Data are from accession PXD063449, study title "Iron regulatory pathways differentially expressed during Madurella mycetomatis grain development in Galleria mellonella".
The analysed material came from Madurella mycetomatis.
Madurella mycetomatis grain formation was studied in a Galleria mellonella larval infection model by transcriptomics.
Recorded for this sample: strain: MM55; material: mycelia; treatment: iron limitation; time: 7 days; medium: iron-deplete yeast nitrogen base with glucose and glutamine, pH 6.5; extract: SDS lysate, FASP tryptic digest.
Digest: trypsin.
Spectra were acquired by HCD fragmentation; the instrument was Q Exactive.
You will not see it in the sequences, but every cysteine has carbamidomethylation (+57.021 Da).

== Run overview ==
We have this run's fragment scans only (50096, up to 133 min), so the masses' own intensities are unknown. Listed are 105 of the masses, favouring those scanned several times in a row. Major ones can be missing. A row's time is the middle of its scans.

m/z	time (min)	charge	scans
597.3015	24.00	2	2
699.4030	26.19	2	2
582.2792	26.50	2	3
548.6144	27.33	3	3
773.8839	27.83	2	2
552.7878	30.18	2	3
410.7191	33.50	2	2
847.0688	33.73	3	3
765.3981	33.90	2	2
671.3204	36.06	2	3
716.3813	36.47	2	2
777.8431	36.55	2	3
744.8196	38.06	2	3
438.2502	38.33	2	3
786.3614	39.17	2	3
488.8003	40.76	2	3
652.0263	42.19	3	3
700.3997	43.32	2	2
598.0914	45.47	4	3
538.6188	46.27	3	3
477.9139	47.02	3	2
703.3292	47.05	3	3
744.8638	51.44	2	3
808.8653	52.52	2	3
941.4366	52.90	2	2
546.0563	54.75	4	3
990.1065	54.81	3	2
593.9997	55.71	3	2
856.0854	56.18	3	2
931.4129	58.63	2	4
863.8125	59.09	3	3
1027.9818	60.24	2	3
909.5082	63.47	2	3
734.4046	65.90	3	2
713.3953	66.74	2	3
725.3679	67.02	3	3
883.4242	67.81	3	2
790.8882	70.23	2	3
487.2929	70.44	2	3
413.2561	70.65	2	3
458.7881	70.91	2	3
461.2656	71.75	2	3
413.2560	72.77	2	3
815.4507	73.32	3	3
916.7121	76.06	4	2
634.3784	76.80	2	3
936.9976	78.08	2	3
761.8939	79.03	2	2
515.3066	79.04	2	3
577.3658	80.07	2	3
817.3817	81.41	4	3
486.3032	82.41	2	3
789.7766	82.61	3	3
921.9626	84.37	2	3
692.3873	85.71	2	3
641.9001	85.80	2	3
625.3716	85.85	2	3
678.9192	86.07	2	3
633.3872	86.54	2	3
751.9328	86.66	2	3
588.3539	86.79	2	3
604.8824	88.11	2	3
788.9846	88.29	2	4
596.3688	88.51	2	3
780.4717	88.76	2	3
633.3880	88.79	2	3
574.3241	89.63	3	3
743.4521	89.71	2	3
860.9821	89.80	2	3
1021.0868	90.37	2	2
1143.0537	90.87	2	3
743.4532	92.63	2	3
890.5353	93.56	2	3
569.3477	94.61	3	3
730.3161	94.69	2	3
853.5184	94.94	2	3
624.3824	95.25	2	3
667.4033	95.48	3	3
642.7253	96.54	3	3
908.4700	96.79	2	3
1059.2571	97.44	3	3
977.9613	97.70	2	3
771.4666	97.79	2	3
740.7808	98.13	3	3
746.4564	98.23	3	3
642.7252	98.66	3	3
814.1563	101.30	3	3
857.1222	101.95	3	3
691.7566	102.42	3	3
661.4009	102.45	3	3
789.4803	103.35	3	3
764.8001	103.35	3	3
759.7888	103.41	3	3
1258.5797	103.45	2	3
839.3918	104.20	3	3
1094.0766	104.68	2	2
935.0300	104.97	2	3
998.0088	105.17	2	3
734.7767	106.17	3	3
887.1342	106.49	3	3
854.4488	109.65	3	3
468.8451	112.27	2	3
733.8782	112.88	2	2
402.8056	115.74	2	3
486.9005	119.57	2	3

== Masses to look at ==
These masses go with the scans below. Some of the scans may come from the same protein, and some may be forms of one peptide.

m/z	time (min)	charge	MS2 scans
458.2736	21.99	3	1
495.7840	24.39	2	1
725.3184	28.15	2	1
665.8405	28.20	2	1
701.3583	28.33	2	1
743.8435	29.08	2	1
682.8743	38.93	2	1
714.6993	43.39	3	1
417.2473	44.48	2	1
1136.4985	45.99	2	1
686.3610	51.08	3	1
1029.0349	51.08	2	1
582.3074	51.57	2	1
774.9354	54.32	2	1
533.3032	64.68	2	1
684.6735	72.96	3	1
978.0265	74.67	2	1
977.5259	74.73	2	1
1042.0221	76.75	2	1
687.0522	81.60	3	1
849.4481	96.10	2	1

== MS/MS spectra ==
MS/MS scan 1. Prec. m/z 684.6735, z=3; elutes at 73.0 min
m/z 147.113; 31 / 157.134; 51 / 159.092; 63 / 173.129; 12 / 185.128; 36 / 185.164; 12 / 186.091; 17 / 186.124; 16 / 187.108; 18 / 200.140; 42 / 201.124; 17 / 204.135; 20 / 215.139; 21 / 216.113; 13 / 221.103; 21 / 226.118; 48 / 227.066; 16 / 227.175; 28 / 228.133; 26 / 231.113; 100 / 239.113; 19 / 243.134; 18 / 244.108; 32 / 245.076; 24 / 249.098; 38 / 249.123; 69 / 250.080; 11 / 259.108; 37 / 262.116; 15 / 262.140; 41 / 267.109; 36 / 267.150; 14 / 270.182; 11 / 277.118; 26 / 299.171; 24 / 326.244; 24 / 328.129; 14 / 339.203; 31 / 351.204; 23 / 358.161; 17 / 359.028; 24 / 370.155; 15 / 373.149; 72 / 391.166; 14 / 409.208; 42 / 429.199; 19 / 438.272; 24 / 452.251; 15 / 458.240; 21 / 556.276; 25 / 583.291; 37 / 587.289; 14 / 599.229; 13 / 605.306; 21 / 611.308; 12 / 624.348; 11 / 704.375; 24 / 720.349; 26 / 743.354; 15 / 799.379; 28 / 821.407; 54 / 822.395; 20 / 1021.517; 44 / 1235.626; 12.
Likeliest peptide: EFNIALEDVSITHMTFGK
Match confidence: almost certain, 99%
From: Prohibitin (MMYC01_201135, A0A175WDS8)
Peaks accounted for: y1 147.113, y2 204.135, y3 351.204, y4 452.251, y5 583.291, y6 720.349, y7 821.407, y9 1021.517, y11 1235.626, b2 277.118, b3 391.166, y2-18 186.124, y2-17 187.108, b2-18 259.108, b3-18 373.149, a2 249.123, int. NIA 299.171, int. LED 358.161, int. THM 370.155, int. ALED 429.199
Further peaks fit a co-eluting peptide: EHPQLVWTVKEDDENLGWFFDK [z=4] - y2 262.140, b2 267.109, y3 409.208, y4 556.276, b5 605.306, b6 704.375, y6 799.379

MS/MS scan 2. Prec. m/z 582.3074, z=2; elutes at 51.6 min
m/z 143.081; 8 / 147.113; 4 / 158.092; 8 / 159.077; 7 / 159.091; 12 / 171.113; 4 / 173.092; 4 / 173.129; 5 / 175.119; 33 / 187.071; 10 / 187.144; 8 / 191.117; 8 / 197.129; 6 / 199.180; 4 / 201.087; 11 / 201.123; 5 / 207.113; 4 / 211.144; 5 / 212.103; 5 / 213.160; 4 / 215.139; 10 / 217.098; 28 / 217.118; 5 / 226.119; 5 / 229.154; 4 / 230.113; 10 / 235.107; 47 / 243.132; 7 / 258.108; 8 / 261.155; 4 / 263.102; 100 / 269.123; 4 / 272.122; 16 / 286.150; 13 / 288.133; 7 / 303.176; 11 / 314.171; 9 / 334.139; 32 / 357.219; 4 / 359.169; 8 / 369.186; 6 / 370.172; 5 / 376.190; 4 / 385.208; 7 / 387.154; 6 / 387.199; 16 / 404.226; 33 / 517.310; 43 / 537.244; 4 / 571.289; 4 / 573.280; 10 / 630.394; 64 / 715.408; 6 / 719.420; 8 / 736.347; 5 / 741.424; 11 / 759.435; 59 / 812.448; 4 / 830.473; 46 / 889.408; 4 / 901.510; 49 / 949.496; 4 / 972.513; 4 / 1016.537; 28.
Likeliest peptide: FDAAELITQR
Match confidence: almost certain, 99%
From: Prohibitin (MMYC01_201135, A0A175WDS8)
Peaks accounted for: y1 175.119, y2 303.176, y3 404.226, y4 517.310, y5 630.394, y6 759.435, y7 830.473, y8 901.510, y9 1016.537, b2 263.102, b3 334.139, y1-17 158.092, y2-17 286.150, y3-17 387.199, y6-18 741.424, a2 235.107, int. AA 143.081, int. DA-28 159.077, int. AE-28 173.092, int. DA 187.071, int. IT-28 187.144, int. IT-18 197.129, int. AE 201.087, int. TQ-18 212.103, int. IT 215.139, int. TQ 230.113, int. EL 243.132, int. DAA 258.108, int. AAE 272.122, int. AEL 314.171, int. AAEL 385.208, int. DAAE 387.154

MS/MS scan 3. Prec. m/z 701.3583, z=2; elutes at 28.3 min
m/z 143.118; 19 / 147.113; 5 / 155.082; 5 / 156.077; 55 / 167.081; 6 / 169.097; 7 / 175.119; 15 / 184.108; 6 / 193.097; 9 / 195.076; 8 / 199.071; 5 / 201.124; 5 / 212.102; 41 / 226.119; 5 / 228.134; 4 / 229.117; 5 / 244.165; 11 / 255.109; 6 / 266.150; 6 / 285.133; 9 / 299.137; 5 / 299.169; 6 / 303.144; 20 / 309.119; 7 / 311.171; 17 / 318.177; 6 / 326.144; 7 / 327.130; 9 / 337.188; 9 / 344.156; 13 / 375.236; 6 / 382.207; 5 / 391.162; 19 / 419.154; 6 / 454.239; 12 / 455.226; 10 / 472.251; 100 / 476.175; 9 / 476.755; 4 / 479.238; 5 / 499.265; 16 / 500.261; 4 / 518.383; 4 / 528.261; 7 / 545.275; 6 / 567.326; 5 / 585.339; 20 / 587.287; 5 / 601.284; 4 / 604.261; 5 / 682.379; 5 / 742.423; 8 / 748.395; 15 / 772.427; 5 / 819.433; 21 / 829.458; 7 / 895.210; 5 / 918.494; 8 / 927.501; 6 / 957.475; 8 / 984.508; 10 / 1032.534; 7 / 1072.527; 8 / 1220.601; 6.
Likeliest peptide: ASNPNVAYLPGGNK
Match confidence: almost certain, 99%
From: Prohibitin (MMYC01_201135, A0A175WDS8)
Peaks accounted for: y1 147.113, y3 318.177, y5 472.251, y6 585.339, y7 748.395, y8 819.433, y9 918.494, y10 1032.534, y5-17 455.226, b3-18 255.109, int. PGG 212.102, int. SNP 299.137, int. PNV 311.171, int. NPN 326.144, int. PNVA 382.207

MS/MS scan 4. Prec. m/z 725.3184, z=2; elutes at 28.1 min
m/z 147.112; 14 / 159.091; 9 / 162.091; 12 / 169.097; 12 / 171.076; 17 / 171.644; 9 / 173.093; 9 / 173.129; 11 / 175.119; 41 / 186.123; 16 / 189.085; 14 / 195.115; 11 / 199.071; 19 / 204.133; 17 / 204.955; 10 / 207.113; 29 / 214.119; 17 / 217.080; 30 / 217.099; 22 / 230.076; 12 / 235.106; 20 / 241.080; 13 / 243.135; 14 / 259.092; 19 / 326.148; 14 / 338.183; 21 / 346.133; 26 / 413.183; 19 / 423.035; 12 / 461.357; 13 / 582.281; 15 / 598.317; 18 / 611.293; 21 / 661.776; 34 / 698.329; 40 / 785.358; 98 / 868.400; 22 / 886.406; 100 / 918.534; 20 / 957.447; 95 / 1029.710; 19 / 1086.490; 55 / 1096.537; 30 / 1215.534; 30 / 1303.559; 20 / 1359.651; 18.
Likeliest peptide: FSEEATSSCIYR
Match confidence: almost certain, 99%
From: DNA-directed RNA polymerase II subunit RPB9 (MMYC01_204162, A0A175W6I3)
Peaks accounted for: y1 175.119, y2 338.183, y4 611.293, y5 698.329, y6 785.358, y7 886.406, y8 957.447, y9 1086.490, y10 1215.534, b2 235.106, y7-18 868.400, b2-18 217.099, a2 207.113, int. TS-18 171.076, int. AT 173.093, int. TS 189.085, int. SE-18 199.071, int. SE 217.080, int. EE-18 241.080, int. EE 259.092

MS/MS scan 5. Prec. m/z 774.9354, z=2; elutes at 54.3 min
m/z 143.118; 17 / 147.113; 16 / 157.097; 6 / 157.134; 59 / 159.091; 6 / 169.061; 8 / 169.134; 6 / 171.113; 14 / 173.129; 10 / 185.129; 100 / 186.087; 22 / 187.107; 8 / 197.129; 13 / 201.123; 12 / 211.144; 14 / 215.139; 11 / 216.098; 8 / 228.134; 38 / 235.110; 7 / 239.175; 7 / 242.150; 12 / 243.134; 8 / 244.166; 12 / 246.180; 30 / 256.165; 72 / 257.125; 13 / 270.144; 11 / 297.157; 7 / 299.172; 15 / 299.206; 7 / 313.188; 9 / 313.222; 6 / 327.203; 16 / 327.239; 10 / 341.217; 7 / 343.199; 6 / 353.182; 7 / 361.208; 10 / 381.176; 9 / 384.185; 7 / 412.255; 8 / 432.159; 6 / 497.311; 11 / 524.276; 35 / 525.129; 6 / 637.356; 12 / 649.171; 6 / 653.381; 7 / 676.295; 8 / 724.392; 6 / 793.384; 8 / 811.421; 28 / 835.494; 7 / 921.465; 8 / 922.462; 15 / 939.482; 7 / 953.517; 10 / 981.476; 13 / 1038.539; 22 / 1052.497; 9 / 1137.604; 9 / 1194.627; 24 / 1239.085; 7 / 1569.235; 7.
Likeliest peptide: ALAVGVVQSSIYDVK
Match confidence: almost certain, 99%
From: Prohibitin (MMYC01_201135, A0A175WDS8)
Peaks accounted for: y1 147.113, y2 246.180, y3 361.208, y4 524.276, y5 637.356, y6 724.392, y7 811.421, y8 939.482, y9 1038.539, y10 1137.604, y11 1194.627, b2 185.129, b3 256.165, b5 412.255, y3-18 343.199, y8-18 921.465, y8-17 922.462, a2 157.134, int. AV-28 143.118, int. VG 157.097, int. AV 171.113, int. SI-28 173.129, int. SI 201.123, int. QS 216.098, int. VQ 228.134, int. VVQ 327.203, int. LAVG 341.217

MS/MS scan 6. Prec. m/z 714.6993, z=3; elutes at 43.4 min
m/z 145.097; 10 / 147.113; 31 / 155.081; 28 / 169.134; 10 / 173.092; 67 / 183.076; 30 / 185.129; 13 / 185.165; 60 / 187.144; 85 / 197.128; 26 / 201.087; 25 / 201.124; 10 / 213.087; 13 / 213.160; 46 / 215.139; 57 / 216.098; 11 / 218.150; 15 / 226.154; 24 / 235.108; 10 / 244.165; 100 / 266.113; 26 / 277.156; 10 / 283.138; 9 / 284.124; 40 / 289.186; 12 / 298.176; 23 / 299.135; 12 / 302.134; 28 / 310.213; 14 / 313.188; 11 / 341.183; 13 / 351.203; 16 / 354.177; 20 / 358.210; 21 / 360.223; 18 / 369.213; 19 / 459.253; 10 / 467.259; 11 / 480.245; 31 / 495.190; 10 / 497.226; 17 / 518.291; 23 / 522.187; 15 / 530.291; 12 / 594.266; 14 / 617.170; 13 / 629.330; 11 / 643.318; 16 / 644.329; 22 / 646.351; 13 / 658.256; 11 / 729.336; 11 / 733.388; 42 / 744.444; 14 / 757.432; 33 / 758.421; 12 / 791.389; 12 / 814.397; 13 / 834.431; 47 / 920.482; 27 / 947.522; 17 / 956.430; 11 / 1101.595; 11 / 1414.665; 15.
Likeliest peptide: EATLTLVEGGNHYLNATNPK
Match confidence: almost certain, 99%
From: Dihydrolipoyllysine-residue acetyltransferase component of acetoin cleaving system (MMYC01_207741, A0A175VWF8)
Peaks accounted for: y1 147.113, y2 244.165, y3 358.210, y4 459.253, y5 530.291, y6 644.329, y8 920.482, y12^2 643.318, y13 1414.665, b2 201.087, b3 302.134, y2-18 226.154, y3-17 341.183, b2-18 183.076, b3-18 284.124, a2 173.092

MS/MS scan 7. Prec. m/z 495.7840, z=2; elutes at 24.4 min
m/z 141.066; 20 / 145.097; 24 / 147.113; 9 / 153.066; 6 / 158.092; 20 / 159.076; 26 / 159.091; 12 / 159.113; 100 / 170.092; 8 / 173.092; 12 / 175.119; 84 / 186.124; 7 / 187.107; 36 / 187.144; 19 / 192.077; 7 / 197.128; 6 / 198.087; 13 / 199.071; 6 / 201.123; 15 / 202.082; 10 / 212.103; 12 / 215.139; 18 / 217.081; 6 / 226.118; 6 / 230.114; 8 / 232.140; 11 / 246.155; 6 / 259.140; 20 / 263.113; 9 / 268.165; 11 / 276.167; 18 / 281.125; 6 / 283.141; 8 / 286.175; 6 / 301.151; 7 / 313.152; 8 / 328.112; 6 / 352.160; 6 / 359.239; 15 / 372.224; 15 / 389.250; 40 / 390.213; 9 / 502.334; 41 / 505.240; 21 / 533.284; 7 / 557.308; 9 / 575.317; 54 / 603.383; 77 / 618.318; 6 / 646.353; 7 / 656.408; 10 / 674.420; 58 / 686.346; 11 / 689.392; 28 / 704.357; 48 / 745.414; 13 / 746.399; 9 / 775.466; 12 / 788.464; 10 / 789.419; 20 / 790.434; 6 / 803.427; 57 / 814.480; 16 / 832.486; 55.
Likeliest peptide: SLTAASTLAR
Match confidence: less likely, 35%
Lower-ranked matches: something unlisted (more likely than not, 65%)
From: Uncharacterized protein (MMYC01_203781, A0A175W8G1), if the peptide is right
Peaks accounted for: y1 175.119, y2 246.155, y3 359.239, y7 689.392, y8 790.434, b2 201.123, b8 745.414, y1-17 158.092
Further peaks fit a co-eluting peptide: SVVESELAR [z=2] - b2 187.107, b3 286.175, y5 575.317, y6 704.357, y7 803.427

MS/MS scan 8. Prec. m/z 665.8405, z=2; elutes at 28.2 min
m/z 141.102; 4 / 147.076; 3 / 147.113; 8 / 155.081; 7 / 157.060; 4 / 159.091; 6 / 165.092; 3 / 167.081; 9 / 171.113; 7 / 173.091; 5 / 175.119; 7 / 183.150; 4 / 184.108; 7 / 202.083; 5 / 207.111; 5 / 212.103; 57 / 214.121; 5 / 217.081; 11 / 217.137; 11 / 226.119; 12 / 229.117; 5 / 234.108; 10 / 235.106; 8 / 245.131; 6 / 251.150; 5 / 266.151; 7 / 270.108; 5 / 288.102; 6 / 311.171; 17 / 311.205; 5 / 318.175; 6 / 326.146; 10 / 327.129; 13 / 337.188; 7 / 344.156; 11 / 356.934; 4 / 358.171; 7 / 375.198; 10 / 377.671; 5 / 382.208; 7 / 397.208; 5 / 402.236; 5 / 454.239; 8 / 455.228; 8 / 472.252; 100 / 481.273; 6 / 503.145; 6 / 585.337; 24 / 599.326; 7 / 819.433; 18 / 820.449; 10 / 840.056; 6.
Relative to scan 3, the neutral mass is about 71.04 Da lighter. Recurring here: scan 3's y1, y3, y5, y6 and y8.
Likeliest peptide: SNPNVAYLPGGNK
Match confidence: almost certain, 99%
From: Prohibitin (MMYC01_201135, A0A175WDS8)
Peaks accounted for: y1 147.113, y3 318.175, y4 375.198, y5 472.252, y6 585.337, y8 819.433, b2 202.083, y4-17 358.171, y5-17 455.228, int. PGG 212.103, int. PNV 311.171, int. NPN 326.146, int. PNVA 382.208

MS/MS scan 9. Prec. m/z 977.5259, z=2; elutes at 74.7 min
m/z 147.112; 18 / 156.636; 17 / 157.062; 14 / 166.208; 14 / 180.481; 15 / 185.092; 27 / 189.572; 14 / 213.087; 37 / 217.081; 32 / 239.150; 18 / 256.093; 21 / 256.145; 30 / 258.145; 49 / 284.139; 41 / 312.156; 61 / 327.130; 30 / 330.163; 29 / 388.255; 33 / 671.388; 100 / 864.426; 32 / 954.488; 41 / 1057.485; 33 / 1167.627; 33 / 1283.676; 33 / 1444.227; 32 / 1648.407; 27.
Likeliest peptide: ETVVGEGTHFLIPWLQK
Match confidence: highly likely, 90%
From: Prohibitin (MMYC01_201135, A0A175WDS8)
Peaks accounted for: y1 147.112, y3 388.255, y5 671.388, b3 330.163, b10 1057.485, b12 1283.676, y2-17 258.145, b2-18 213.087, b3-18 312.156, int. PW-28 256.145, int. PW 284.139

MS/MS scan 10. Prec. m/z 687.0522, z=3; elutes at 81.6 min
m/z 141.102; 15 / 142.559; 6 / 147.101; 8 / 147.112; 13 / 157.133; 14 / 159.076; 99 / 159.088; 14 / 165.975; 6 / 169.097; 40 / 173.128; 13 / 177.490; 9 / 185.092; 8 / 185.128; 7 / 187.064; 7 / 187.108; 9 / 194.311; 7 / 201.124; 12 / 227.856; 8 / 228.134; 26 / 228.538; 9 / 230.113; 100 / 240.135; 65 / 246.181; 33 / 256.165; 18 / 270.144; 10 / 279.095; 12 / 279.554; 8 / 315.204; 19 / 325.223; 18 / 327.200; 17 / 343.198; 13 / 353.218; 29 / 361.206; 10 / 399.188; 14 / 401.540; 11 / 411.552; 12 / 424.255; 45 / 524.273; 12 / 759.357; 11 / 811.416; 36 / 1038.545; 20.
Compared with scan 5, this peptide measures about 510.28 Da heavier. The peaks in common include that scan's y1, y2, y3, y4, y7 and y9.
Likeliest peptide: SAAIPAALAVGVVQSSIYDVK
Match confidence: highly likely, 90%
From: Prohibitin (MMYC01_201135, A0A175WDS8)
Peaks accounted for: y1 147.112, y2 246.181, y3 361.206, y4 524.273, y7 811.416, y9 1038.545, b2 159.076, b3 230.113, b4 343.198, a4 315.204, int. AVG 228.134, int. PAA 240.135, int. AAI 256.165, int. VVQ 327.200, int. AAIP 353.218, int. PAALA 424.255

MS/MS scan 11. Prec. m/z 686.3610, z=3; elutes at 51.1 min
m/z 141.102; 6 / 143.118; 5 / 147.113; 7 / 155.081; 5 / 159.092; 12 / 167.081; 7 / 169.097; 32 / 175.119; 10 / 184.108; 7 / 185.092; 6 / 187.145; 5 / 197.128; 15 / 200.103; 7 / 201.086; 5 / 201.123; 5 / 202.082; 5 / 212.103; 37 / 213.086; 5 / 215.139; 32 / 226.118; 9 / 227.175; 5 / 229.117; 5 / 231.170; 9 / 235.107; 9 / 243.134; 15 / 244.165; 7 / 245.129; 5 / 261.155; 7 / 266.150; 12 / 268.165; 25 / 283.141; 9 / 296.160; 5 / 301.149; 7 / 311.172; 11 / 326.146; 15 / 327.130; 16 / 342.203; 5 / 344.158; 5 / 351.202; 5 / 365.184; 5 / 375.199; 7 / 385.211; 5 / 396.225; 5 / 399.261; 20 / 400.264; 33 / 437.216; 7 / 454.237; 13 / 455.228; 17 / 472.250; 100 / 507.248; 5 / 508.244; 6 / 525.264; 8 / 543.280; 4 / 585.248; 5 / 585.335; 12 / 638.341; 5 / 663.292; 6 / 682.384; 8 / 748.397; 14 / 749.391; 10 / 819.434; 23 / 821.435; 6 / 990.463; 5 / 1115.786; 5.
Compared with scan 3, this peptide measures about 655.36 Da heavier. Shared peaks include that scan's y1, y5, y6, y7 and y8.
Likeliest peptide: EIAQTLASNPNVAYLPGGNK
Match confidence: highly likely, 90%
From: Prohibitin (MMYC01_201135, A0A175WDS8)
Peaks accounted for: y1 147.113, y2 261.155, y4 375.199, y5 472.250, y6 585.335, y7 748.397, y8 819.434, b2 243.134, b5 543.280, y3-17 301.149, y5-17 455.228, y15-17^2 749.391, b3-18 296.160, b5-18 525.264, a2 215.139, int. PGG 212.103, int. LPG 268.165, int. PNV 311.172, int. NPN 326.146

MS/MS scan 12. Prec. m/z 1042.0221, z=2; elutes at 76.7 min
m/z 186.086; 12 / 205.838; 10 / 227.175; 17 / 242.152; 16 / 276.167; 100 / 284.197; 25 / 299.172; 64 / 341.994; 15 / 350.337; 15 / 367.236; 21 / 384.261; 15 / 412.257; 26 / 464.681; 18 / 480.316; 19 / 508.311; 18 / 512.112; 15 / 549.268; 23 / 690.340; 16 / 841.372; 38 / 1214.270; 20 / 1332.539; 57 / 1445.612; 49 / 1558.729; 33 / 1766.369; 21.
Likeliest peptide: IQGLLLLGTSMDYESADTR
Match confidence: almost certain, 99%
From: Dihydrolipoyllysine-residue acetyltransferase component of acetoin cleaving system (MMYC01_207741, A0A175VWF8)
Peaks accounted for: y2 276.167, y5 549.268, y7 841.372, y12 1332.539, y13 1445.612, y14 1558.729, b2 242.152, b3 299.172, b4 412.257, b5-17 508.311, a4 384.261, int. QG 186.086, int. LL 227.175, int. GLL 284.197

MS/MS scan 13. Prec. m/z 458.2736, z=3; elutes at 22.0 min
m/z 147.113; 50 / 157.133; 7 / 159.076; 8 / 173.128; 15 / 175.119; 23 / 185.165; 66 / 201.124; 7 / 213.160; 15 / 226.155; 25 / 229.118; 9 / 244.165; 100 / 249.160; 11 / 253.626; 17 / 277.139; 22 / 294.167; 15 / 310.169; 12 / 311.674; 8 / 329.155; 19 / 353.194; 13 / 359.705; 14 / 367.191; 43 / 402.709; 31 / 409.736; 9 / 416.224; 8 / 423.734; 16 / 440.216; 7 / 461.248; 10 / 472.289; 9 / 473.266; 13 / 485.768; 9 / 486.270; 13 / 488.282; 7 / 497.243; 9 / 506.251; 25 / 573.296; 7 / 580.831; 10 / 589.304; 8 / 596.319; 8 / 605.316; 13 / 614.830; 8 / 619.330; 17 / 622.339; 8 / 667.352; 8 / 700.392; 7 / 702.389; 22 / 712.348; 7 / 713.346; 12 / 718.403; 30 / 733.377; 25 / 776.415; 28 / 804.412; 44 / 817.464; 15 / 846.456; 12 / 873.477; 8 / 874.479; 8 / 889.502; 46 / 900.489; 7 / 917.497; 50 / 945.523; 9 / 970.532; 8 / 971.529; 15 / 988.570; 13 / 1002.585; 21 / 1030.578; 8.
Likeliest peptide: VLHRPDVQALPK
Match confidence: almost certain, 99%
From: Prohibitin (MMYC01_201135, A0A175WDS8)
Peaks accounted for: y1 147.113, y2 244.165, y10^2 580.831, b2 213.160, b6 718.403, b6^2 359.705, b7 817.464, b8 945.523, b8^2 473.266, y2-18 226.155, b6-18 700.392, a2 185.165, int. PDVQ 440.216

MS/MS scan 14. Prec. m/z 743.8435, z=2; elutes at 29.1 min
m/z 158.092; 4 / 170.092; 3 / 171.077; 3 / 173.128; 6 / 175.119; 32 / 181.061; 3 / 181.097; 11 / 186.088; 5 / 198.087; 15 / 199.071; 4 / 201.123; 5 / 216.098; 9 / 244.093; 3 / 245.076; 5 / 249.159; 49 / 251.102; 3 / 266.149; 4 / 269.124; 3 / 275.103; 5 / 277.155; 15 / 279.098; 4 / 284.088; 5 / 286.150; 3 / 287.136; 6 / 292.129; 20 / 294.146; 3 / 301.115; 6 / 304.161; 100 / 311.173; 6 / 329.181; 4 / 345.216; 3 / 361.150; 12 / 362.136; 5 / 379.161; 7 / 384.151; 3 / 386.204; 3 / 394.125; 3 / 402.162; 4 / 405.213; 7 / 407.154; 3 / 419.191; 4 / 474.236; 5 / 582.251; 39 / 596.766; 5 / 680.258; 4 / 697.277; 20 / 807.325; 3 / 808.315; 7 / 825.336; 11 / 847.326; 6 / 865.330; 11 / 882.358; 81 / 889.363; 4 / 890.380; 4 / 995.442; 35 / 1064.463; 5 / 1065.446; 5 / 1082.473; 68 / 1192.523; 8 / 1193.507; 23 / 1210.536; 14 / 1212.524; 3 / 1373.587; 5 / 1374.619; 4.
Likeliest peptide: IYQSLGQDYDER
Match confidence: almost certain, 99%
From: Prohibitin (MMYC01_201135, A0A175WDS8)
Peaks accounted for: y1 175.119, y2 304.161, y3 419.191, y4 582.251, y5 697.277, y6 825.336, y7 882.358, y8 995.442, y9 1082.473, y10 1210.536, y11 1373.587, b2 277.155, b3 405.213, y1-17 158.092, y2-18 286.150, y2-17 287.136, y3-17 402.162, y5-17 680.258, y6-18 807.325, y6-17 808.315, y7-17 865.330, y9-18 1064.463, y9-17 1065.446, y10-18 1192.523, y10-17 1193.507, y10-18^2 596.766, b4-18 474.236, a2 249.159, int. SL-28 173.128, int. GQ 186.088, int. QS-18 198.087, int. SL 201.123, int. QS 216.098, int. QD 244.093, int. DE 245.076, int. DY-28 251.102, int. DY 279.098, int. YQ 292.129, int. GQD 301.115, int. QSL-18 311.173, int. QSL 329.181, int. YQS-18 361.150, int. YQS 379.161, int. QSLG 386.204, int. DYD 394.125, int. QDY 407.154

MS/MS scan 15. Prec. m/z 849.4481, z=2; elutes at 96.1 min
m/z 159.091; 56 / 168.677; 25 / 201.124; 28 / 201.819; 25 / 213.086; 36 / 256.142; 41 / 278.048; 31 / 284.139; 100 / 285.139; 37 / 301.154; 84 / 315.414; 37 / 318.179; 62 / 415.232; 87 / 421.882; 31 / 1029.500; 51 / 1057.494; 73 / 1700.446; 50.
Likeliest peptide: ETVVGEGTHFLIPWL
Match confidence: about even, 60%
Lower-ranked matches: something unlisted (about even, 40%)
From: Prohibitin (MMYC01_201135, A0A175WDS8), if the peptide is right
Peaks accounted for: y2 318.179, y3 415.232, b10 1057.494, b2-18 213.086, a10 1029.500, immonium W 159.091

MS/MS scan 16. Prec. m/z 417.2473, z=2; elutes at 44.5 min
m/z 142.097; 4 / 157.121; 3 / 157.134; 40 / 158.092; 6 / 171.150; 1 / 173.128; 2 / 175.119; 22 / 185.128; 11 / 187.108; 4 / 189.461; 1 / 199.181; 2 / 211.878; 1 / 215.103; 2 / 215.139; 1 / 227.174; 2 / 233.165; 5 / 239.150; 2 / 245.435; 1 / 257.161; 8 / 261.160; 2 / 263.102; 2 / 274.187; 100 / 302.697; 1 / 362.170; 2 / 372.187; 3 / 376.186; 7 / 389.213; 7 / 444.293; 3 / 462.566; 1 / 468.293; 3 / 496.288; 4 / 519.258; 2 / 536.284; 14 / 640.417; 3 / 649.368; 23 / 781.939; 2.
Likeliest peptide: AIIFDVR
Match confidence: almost certain, 99%
From: Prohibitin (MMYC01_201135, A0A175WDS8)
Peaks accounted for: y1 175.119, y2 274.187, y3 389.213, y4 536.284, y5 649.368, b2 185.128, y1-17 158.092, y2-17 257.161, y3-17 372.187, y4-17 519.258, a2 157.134, int. DV-28 187.108, int. II-28 199.181, int. DV 215.103, int. II 227.174, int. IF-28 233.165, int. IF 261.160, int. FD 263.102, int. FDV 362.170, int. IFD 376.186

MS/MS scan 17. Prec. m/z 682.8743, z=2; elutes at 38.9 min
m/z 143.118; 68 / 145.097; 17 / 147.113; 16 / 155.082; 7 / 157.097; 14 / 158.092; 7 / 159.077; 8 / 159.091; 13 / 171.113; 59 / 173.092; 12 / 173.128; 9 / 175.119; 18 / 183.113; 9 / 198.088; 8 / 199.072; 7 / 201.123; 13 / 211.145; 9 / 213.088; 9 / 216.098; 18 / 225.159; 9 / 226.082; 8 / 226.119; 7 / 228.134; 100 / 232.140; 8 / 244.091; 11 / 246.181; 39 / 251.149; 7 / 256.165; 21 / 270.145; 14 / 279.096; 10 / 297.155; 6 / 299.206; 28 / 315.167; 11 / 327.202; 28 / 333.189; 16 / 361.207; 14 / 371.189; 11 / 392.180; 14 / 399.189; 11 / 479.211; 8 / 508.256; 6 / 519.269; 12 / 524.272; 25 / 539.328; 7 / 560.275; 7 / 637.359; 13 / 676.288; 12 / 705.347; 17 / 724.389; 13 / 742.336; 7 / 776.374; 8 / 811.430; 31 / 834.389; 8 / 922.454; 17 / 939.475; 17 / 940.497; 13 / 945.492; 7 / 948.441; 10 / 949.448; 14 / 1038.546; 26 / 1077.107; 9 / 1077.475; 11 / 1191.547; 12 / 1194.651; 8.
Relative to scan 5, this peptide measures about 184.12 Da lighter. Shared peaks include scan 5's y1, y2, y3, y4, y5, y6, y8 and y9. Moved by the same mass: scan 5's b5 to 228.134 (b3 here).
Likeliest peptide: AVGVVQSSIYDVK
Match confidence: almost certain, 99%
From: Prohibitin (MMYC01_201135, A0A175WDS8)
Peaks accounted for: y1 147.113, y2 246.181, y3 361.207, y4 524.272, y5 637.359, y6 724.389, y8 939.475, y9 1038.546, b2 171.113, b3 228.134, b4 327.202, y8-17 922.454, a2 143.118, a4 299.206, int. VG 157.097, int. SI-28 173.128, int. SI-18 183.113, int. QS-18 198.088, int. SI 201.123, int. QS 216.098, int. VGV 256.165, int. YD 279.096, int. VQS-18 297.155, int. VQS 315.167, int. IYD 392.180, int. SIYD 479.211

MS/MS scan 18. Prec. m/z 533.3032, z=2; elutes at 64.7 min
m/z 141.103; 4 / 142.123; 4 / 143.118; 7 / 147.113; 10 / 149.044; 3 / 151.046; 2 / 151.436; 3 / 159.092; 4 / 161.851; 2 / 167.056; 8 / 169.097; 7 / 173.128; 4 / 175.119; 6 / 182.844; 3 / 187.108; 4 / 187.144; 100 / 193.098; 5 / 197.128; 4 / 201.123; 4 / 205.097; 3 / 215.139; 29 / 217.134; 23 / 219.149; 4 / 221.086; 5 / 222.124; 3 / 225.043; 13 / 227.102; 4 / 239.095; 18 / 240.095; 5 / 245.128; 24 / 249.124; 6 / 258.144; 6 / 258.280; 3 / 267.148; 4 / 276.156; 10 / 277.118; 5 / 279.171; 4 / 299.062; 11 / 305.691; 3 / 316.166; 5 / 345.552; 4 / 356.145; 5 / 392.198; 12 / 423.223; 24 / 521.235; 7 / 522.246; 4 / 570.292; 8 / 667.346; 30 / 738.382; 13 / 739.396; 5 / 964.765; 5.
Likeliest peptide: TLLAPFFEK
Match confidence: almost certain, 99%
From: Dihydrolipoyllysine-residue acetyltransferase component of acetoin cleaving system (MMYC01_207741, A0A175VWF8)
Peaks accounted for: y1 147.113, y2 276.156, y3 423.223, y4 570.292, y5 667.346, y6 738.382, b2 215.139, y2-18 258.144, b2-18 197.128, a2 187.144, int. AP-28 141.103, int. AP 169.097, int. PF-28 217.134, int. PF 245.128, int. FE-28 249.124, int. FE 277.118, int. APF 316.166, int. PFF 392.198, int. PFFE 521.235

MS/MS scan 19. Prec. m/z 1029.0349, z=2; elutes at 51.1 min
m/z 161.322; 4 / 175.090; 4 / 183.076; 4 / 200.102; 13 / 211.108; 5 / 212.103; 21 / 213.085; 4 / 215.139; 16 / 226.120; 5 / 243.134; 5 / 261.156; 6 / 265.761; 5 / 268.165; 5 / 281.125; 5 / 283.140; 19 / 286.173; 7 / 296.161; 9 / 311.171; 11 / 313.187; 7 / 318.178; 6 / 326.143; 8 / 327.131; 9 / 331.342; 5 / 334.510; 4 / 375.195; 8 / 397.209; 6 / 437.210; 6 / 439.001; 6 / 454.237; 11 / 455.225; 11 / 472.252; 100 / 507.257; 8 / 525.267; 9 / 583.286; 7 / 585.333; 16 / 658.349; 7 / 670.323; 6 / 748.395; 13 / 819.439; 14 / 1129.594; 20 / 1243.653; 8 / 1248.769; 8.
The same neutral mass as scan 11, in a different charge state and at about the same time. The peaks in common include scan 11's b2, y2, y4, y5, y6, y7 and y8.
Likeliest peptide: EIAQTLASNPNVAYLPGGNK
Match confidence: almost certain, 99%
From: Prohibitin (MMYC01_201135, A0A175WDS8)
Peaks accounted for: y2 261.156, y3 318.178, y4 375.195, y5 472.252, y6 585.333, y7 748.395, y8 819.439, y11 1129.594, y12 1243.653, b2 243.134, y5-17 455.225, b3-18 296.161, b5-18 525.267, a2 215.139, a3 286.173, int. AQ 200.102, int. NP 212.103, int. LPG 268.165, int. PNV 311.171, int. IAQ 313.187, int. NPN 326.143

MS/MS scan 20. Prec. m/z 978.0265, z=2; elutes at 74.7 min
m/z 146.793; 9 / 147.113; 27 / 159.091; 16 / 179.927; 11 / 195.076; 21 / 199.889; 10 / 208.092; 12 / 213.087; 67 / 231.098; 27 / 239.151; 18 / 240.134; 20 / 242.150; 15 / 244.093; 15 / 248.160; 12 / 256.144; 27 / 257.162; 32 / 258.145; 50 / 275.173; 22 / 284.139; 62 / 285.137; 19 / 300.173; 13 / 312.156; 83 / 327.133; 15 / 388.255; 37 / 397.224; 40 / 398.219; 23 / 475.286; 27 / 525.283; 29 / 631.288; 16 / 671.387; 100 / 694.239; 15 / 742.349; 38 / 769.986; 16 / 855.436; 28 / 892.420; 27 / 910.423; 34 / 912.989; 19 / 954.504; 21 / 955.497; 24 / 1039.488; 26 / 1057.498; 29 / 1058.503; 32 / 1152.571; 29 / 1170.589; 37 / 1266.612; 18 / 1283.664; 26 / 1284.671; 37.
Likeliest peptide: ETVVGEGTHFLIPWLQK selected as M+1
Match confidence: almost certain, 99%
From: Prohibitin (MMYC01_201135, A0A175WDS8)
Peaks accounted for: y1 147.113, y2 275.173, y3 388.255, y5 671.387, y16^2 912.989, b2 231.098, b9 910.423, b10 1057.498, b11 1170.589, b12 1283.664, y2-18 257.162, y2-17 258.145, b2-18 213.087, b3-18 312.156, b9-18 892.420, b10-18 1039.488, b11-18 1152.571, int. LQ 242.150, int. GEG 244.093, int. PW-28 256.144, int. PW 284.139, int. HF 285.137, int. WL 300.173, int. IPW 397.224, int. HFL 398.219, int. PWLQ 525.283, immonium W 159.091, b10 isotope 1058.503, b12 isotope 1284.671

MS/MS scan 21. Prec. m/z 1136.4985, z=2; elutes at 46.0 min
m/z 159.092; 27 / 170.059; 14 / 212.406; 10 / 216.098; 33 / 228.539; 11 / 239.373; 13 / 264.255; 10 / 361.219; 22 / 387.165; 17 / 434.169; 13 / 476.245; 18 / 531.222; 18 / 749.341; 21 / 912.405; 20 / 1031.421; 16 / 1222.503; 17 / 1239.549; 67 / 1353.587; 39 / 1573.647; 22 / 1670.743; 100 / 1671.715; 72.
Likeliest peptide: SQWEAPGYNPETYSGEDVSR
Match confidence: almost certain, 99%
From: WW domain-containing protein WWM1 (MMYC01_205464, A0A175VZM4)
Peaks accounted for: y3 361.219, y4 476.245, y7 749.341, y8 912.405, y11 1239.549, y12 1353.587, y15 1670.743, b2 216.098, b4 531.222, y11-17 1222.503, int. WEA 387.165, immonium W 159.092

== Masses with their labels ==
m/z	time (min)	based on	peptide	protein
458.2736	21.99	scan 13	VLHRPDVQALPK	Prohibitin (A0A175WDS8)
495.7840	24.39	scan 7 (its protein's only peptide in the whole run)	SLTAASTLAR (only a guess)	Uncharacterized protein (A0A175W8G1), if the peptide is right (rests on one peptide)
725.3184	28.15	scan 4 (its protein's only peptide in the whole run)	FSEEATSSCIYR	DNA-directed RNA polymerase II subunit RPB9 (A0A175W6I3) (rests on one peptide)
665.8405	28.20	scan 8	SNPNVAYLPGGNK	Prohibitin (A0A175WDS8)
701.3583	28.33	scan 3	ASNPNVAYLPGGNK	Prohibitin (A0A175WDS8)
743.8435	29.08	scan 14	IYQSLGQDYDER	Prohibitin (A0A175WDS8)
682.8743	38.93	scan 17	AVGVVQSSIYDVK	Prohibitin (A0A175WDS8)
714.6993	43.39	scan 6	EATLTLVEGGNHYLNATNPK	Dihydrolipoyllysine-residue acetyltransferase component of acetoin cleaving system (A0A175VWF8)
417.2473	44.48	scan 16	AIIFDVR	Prohibitin (A0A175WDS8)
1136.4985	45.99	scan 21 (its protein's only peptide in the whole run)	SQWEAPGYNPETYSGEDVSR	WW domain-containing protein WWM1 (A0A175VZM4) (rests on one peptide)
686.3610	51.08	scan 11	EIAQTLASNPNVAYLPGGNK	Prohibitin (A0A175WDS8)
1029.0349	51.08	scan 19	EIAQTLASNPNVAYLPGGNK	Prohibitin (A0A175WDS8)
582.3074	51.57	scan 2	FDAAELITQR	Prohibitin (A0A175WDS8)
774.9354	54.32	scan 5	ALAVGVVQSSIYDVK	Prohibitin (A0A175WDS8)
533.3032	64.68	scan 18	TLLAPFFEK	Dihydrolipoyllysine-residue acetyltransferase component of acetoin cleaving system (A0A175VWF8)
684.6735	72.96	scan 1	EFNIALEDVSITHMTFGK	Prohibitin (A0A175WDS8)
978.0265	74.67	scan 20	ETVVGEGTHFLIPWLQK selected as M+1	Prohibitin (A0A175WDS8)
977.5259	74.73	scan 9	ETVVGEGTHFLIPWLQK	Prohibitin (A0A175WDS8)
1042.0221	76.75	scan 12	IQGLLLLGTSMDYESADTR	Dihydrolipoyllysine-residue acetyltransferase component of acetoin cleaving system (A0A175VWF8)
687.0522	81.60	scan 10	SAAIPAALAVGVVQSSIYDVK	Prohibitin (A0A175WDS8)
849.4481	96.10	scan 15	ETVVGEGTHFLIPWL (uncertain)	Prohibitin (A0A175WDS8), if the peptide is right

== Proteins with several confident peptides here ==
- Scans 1, 2, 3, 5, 8, 9, 10, 11, 13, 14, 16, 17, 19 and 20: 12 peptides of Prohibitin (MMYC01_201135, A0A175WDS8). These scans cover residues 11-31, 47-70, 94-117, 134-143, 160-177 and 246-265 of its 276 residues. Scan 15 may belong here too.
- Scans 6, 12 and 18: 3 peptides of Dihydrolipoyllysine-residue acetyltransferase component of acetoin cleaving system (MMYC01_207741, A0A175VWF8). These scans cover residues 123-141, 150-158 and 268-287 of its 301 residues.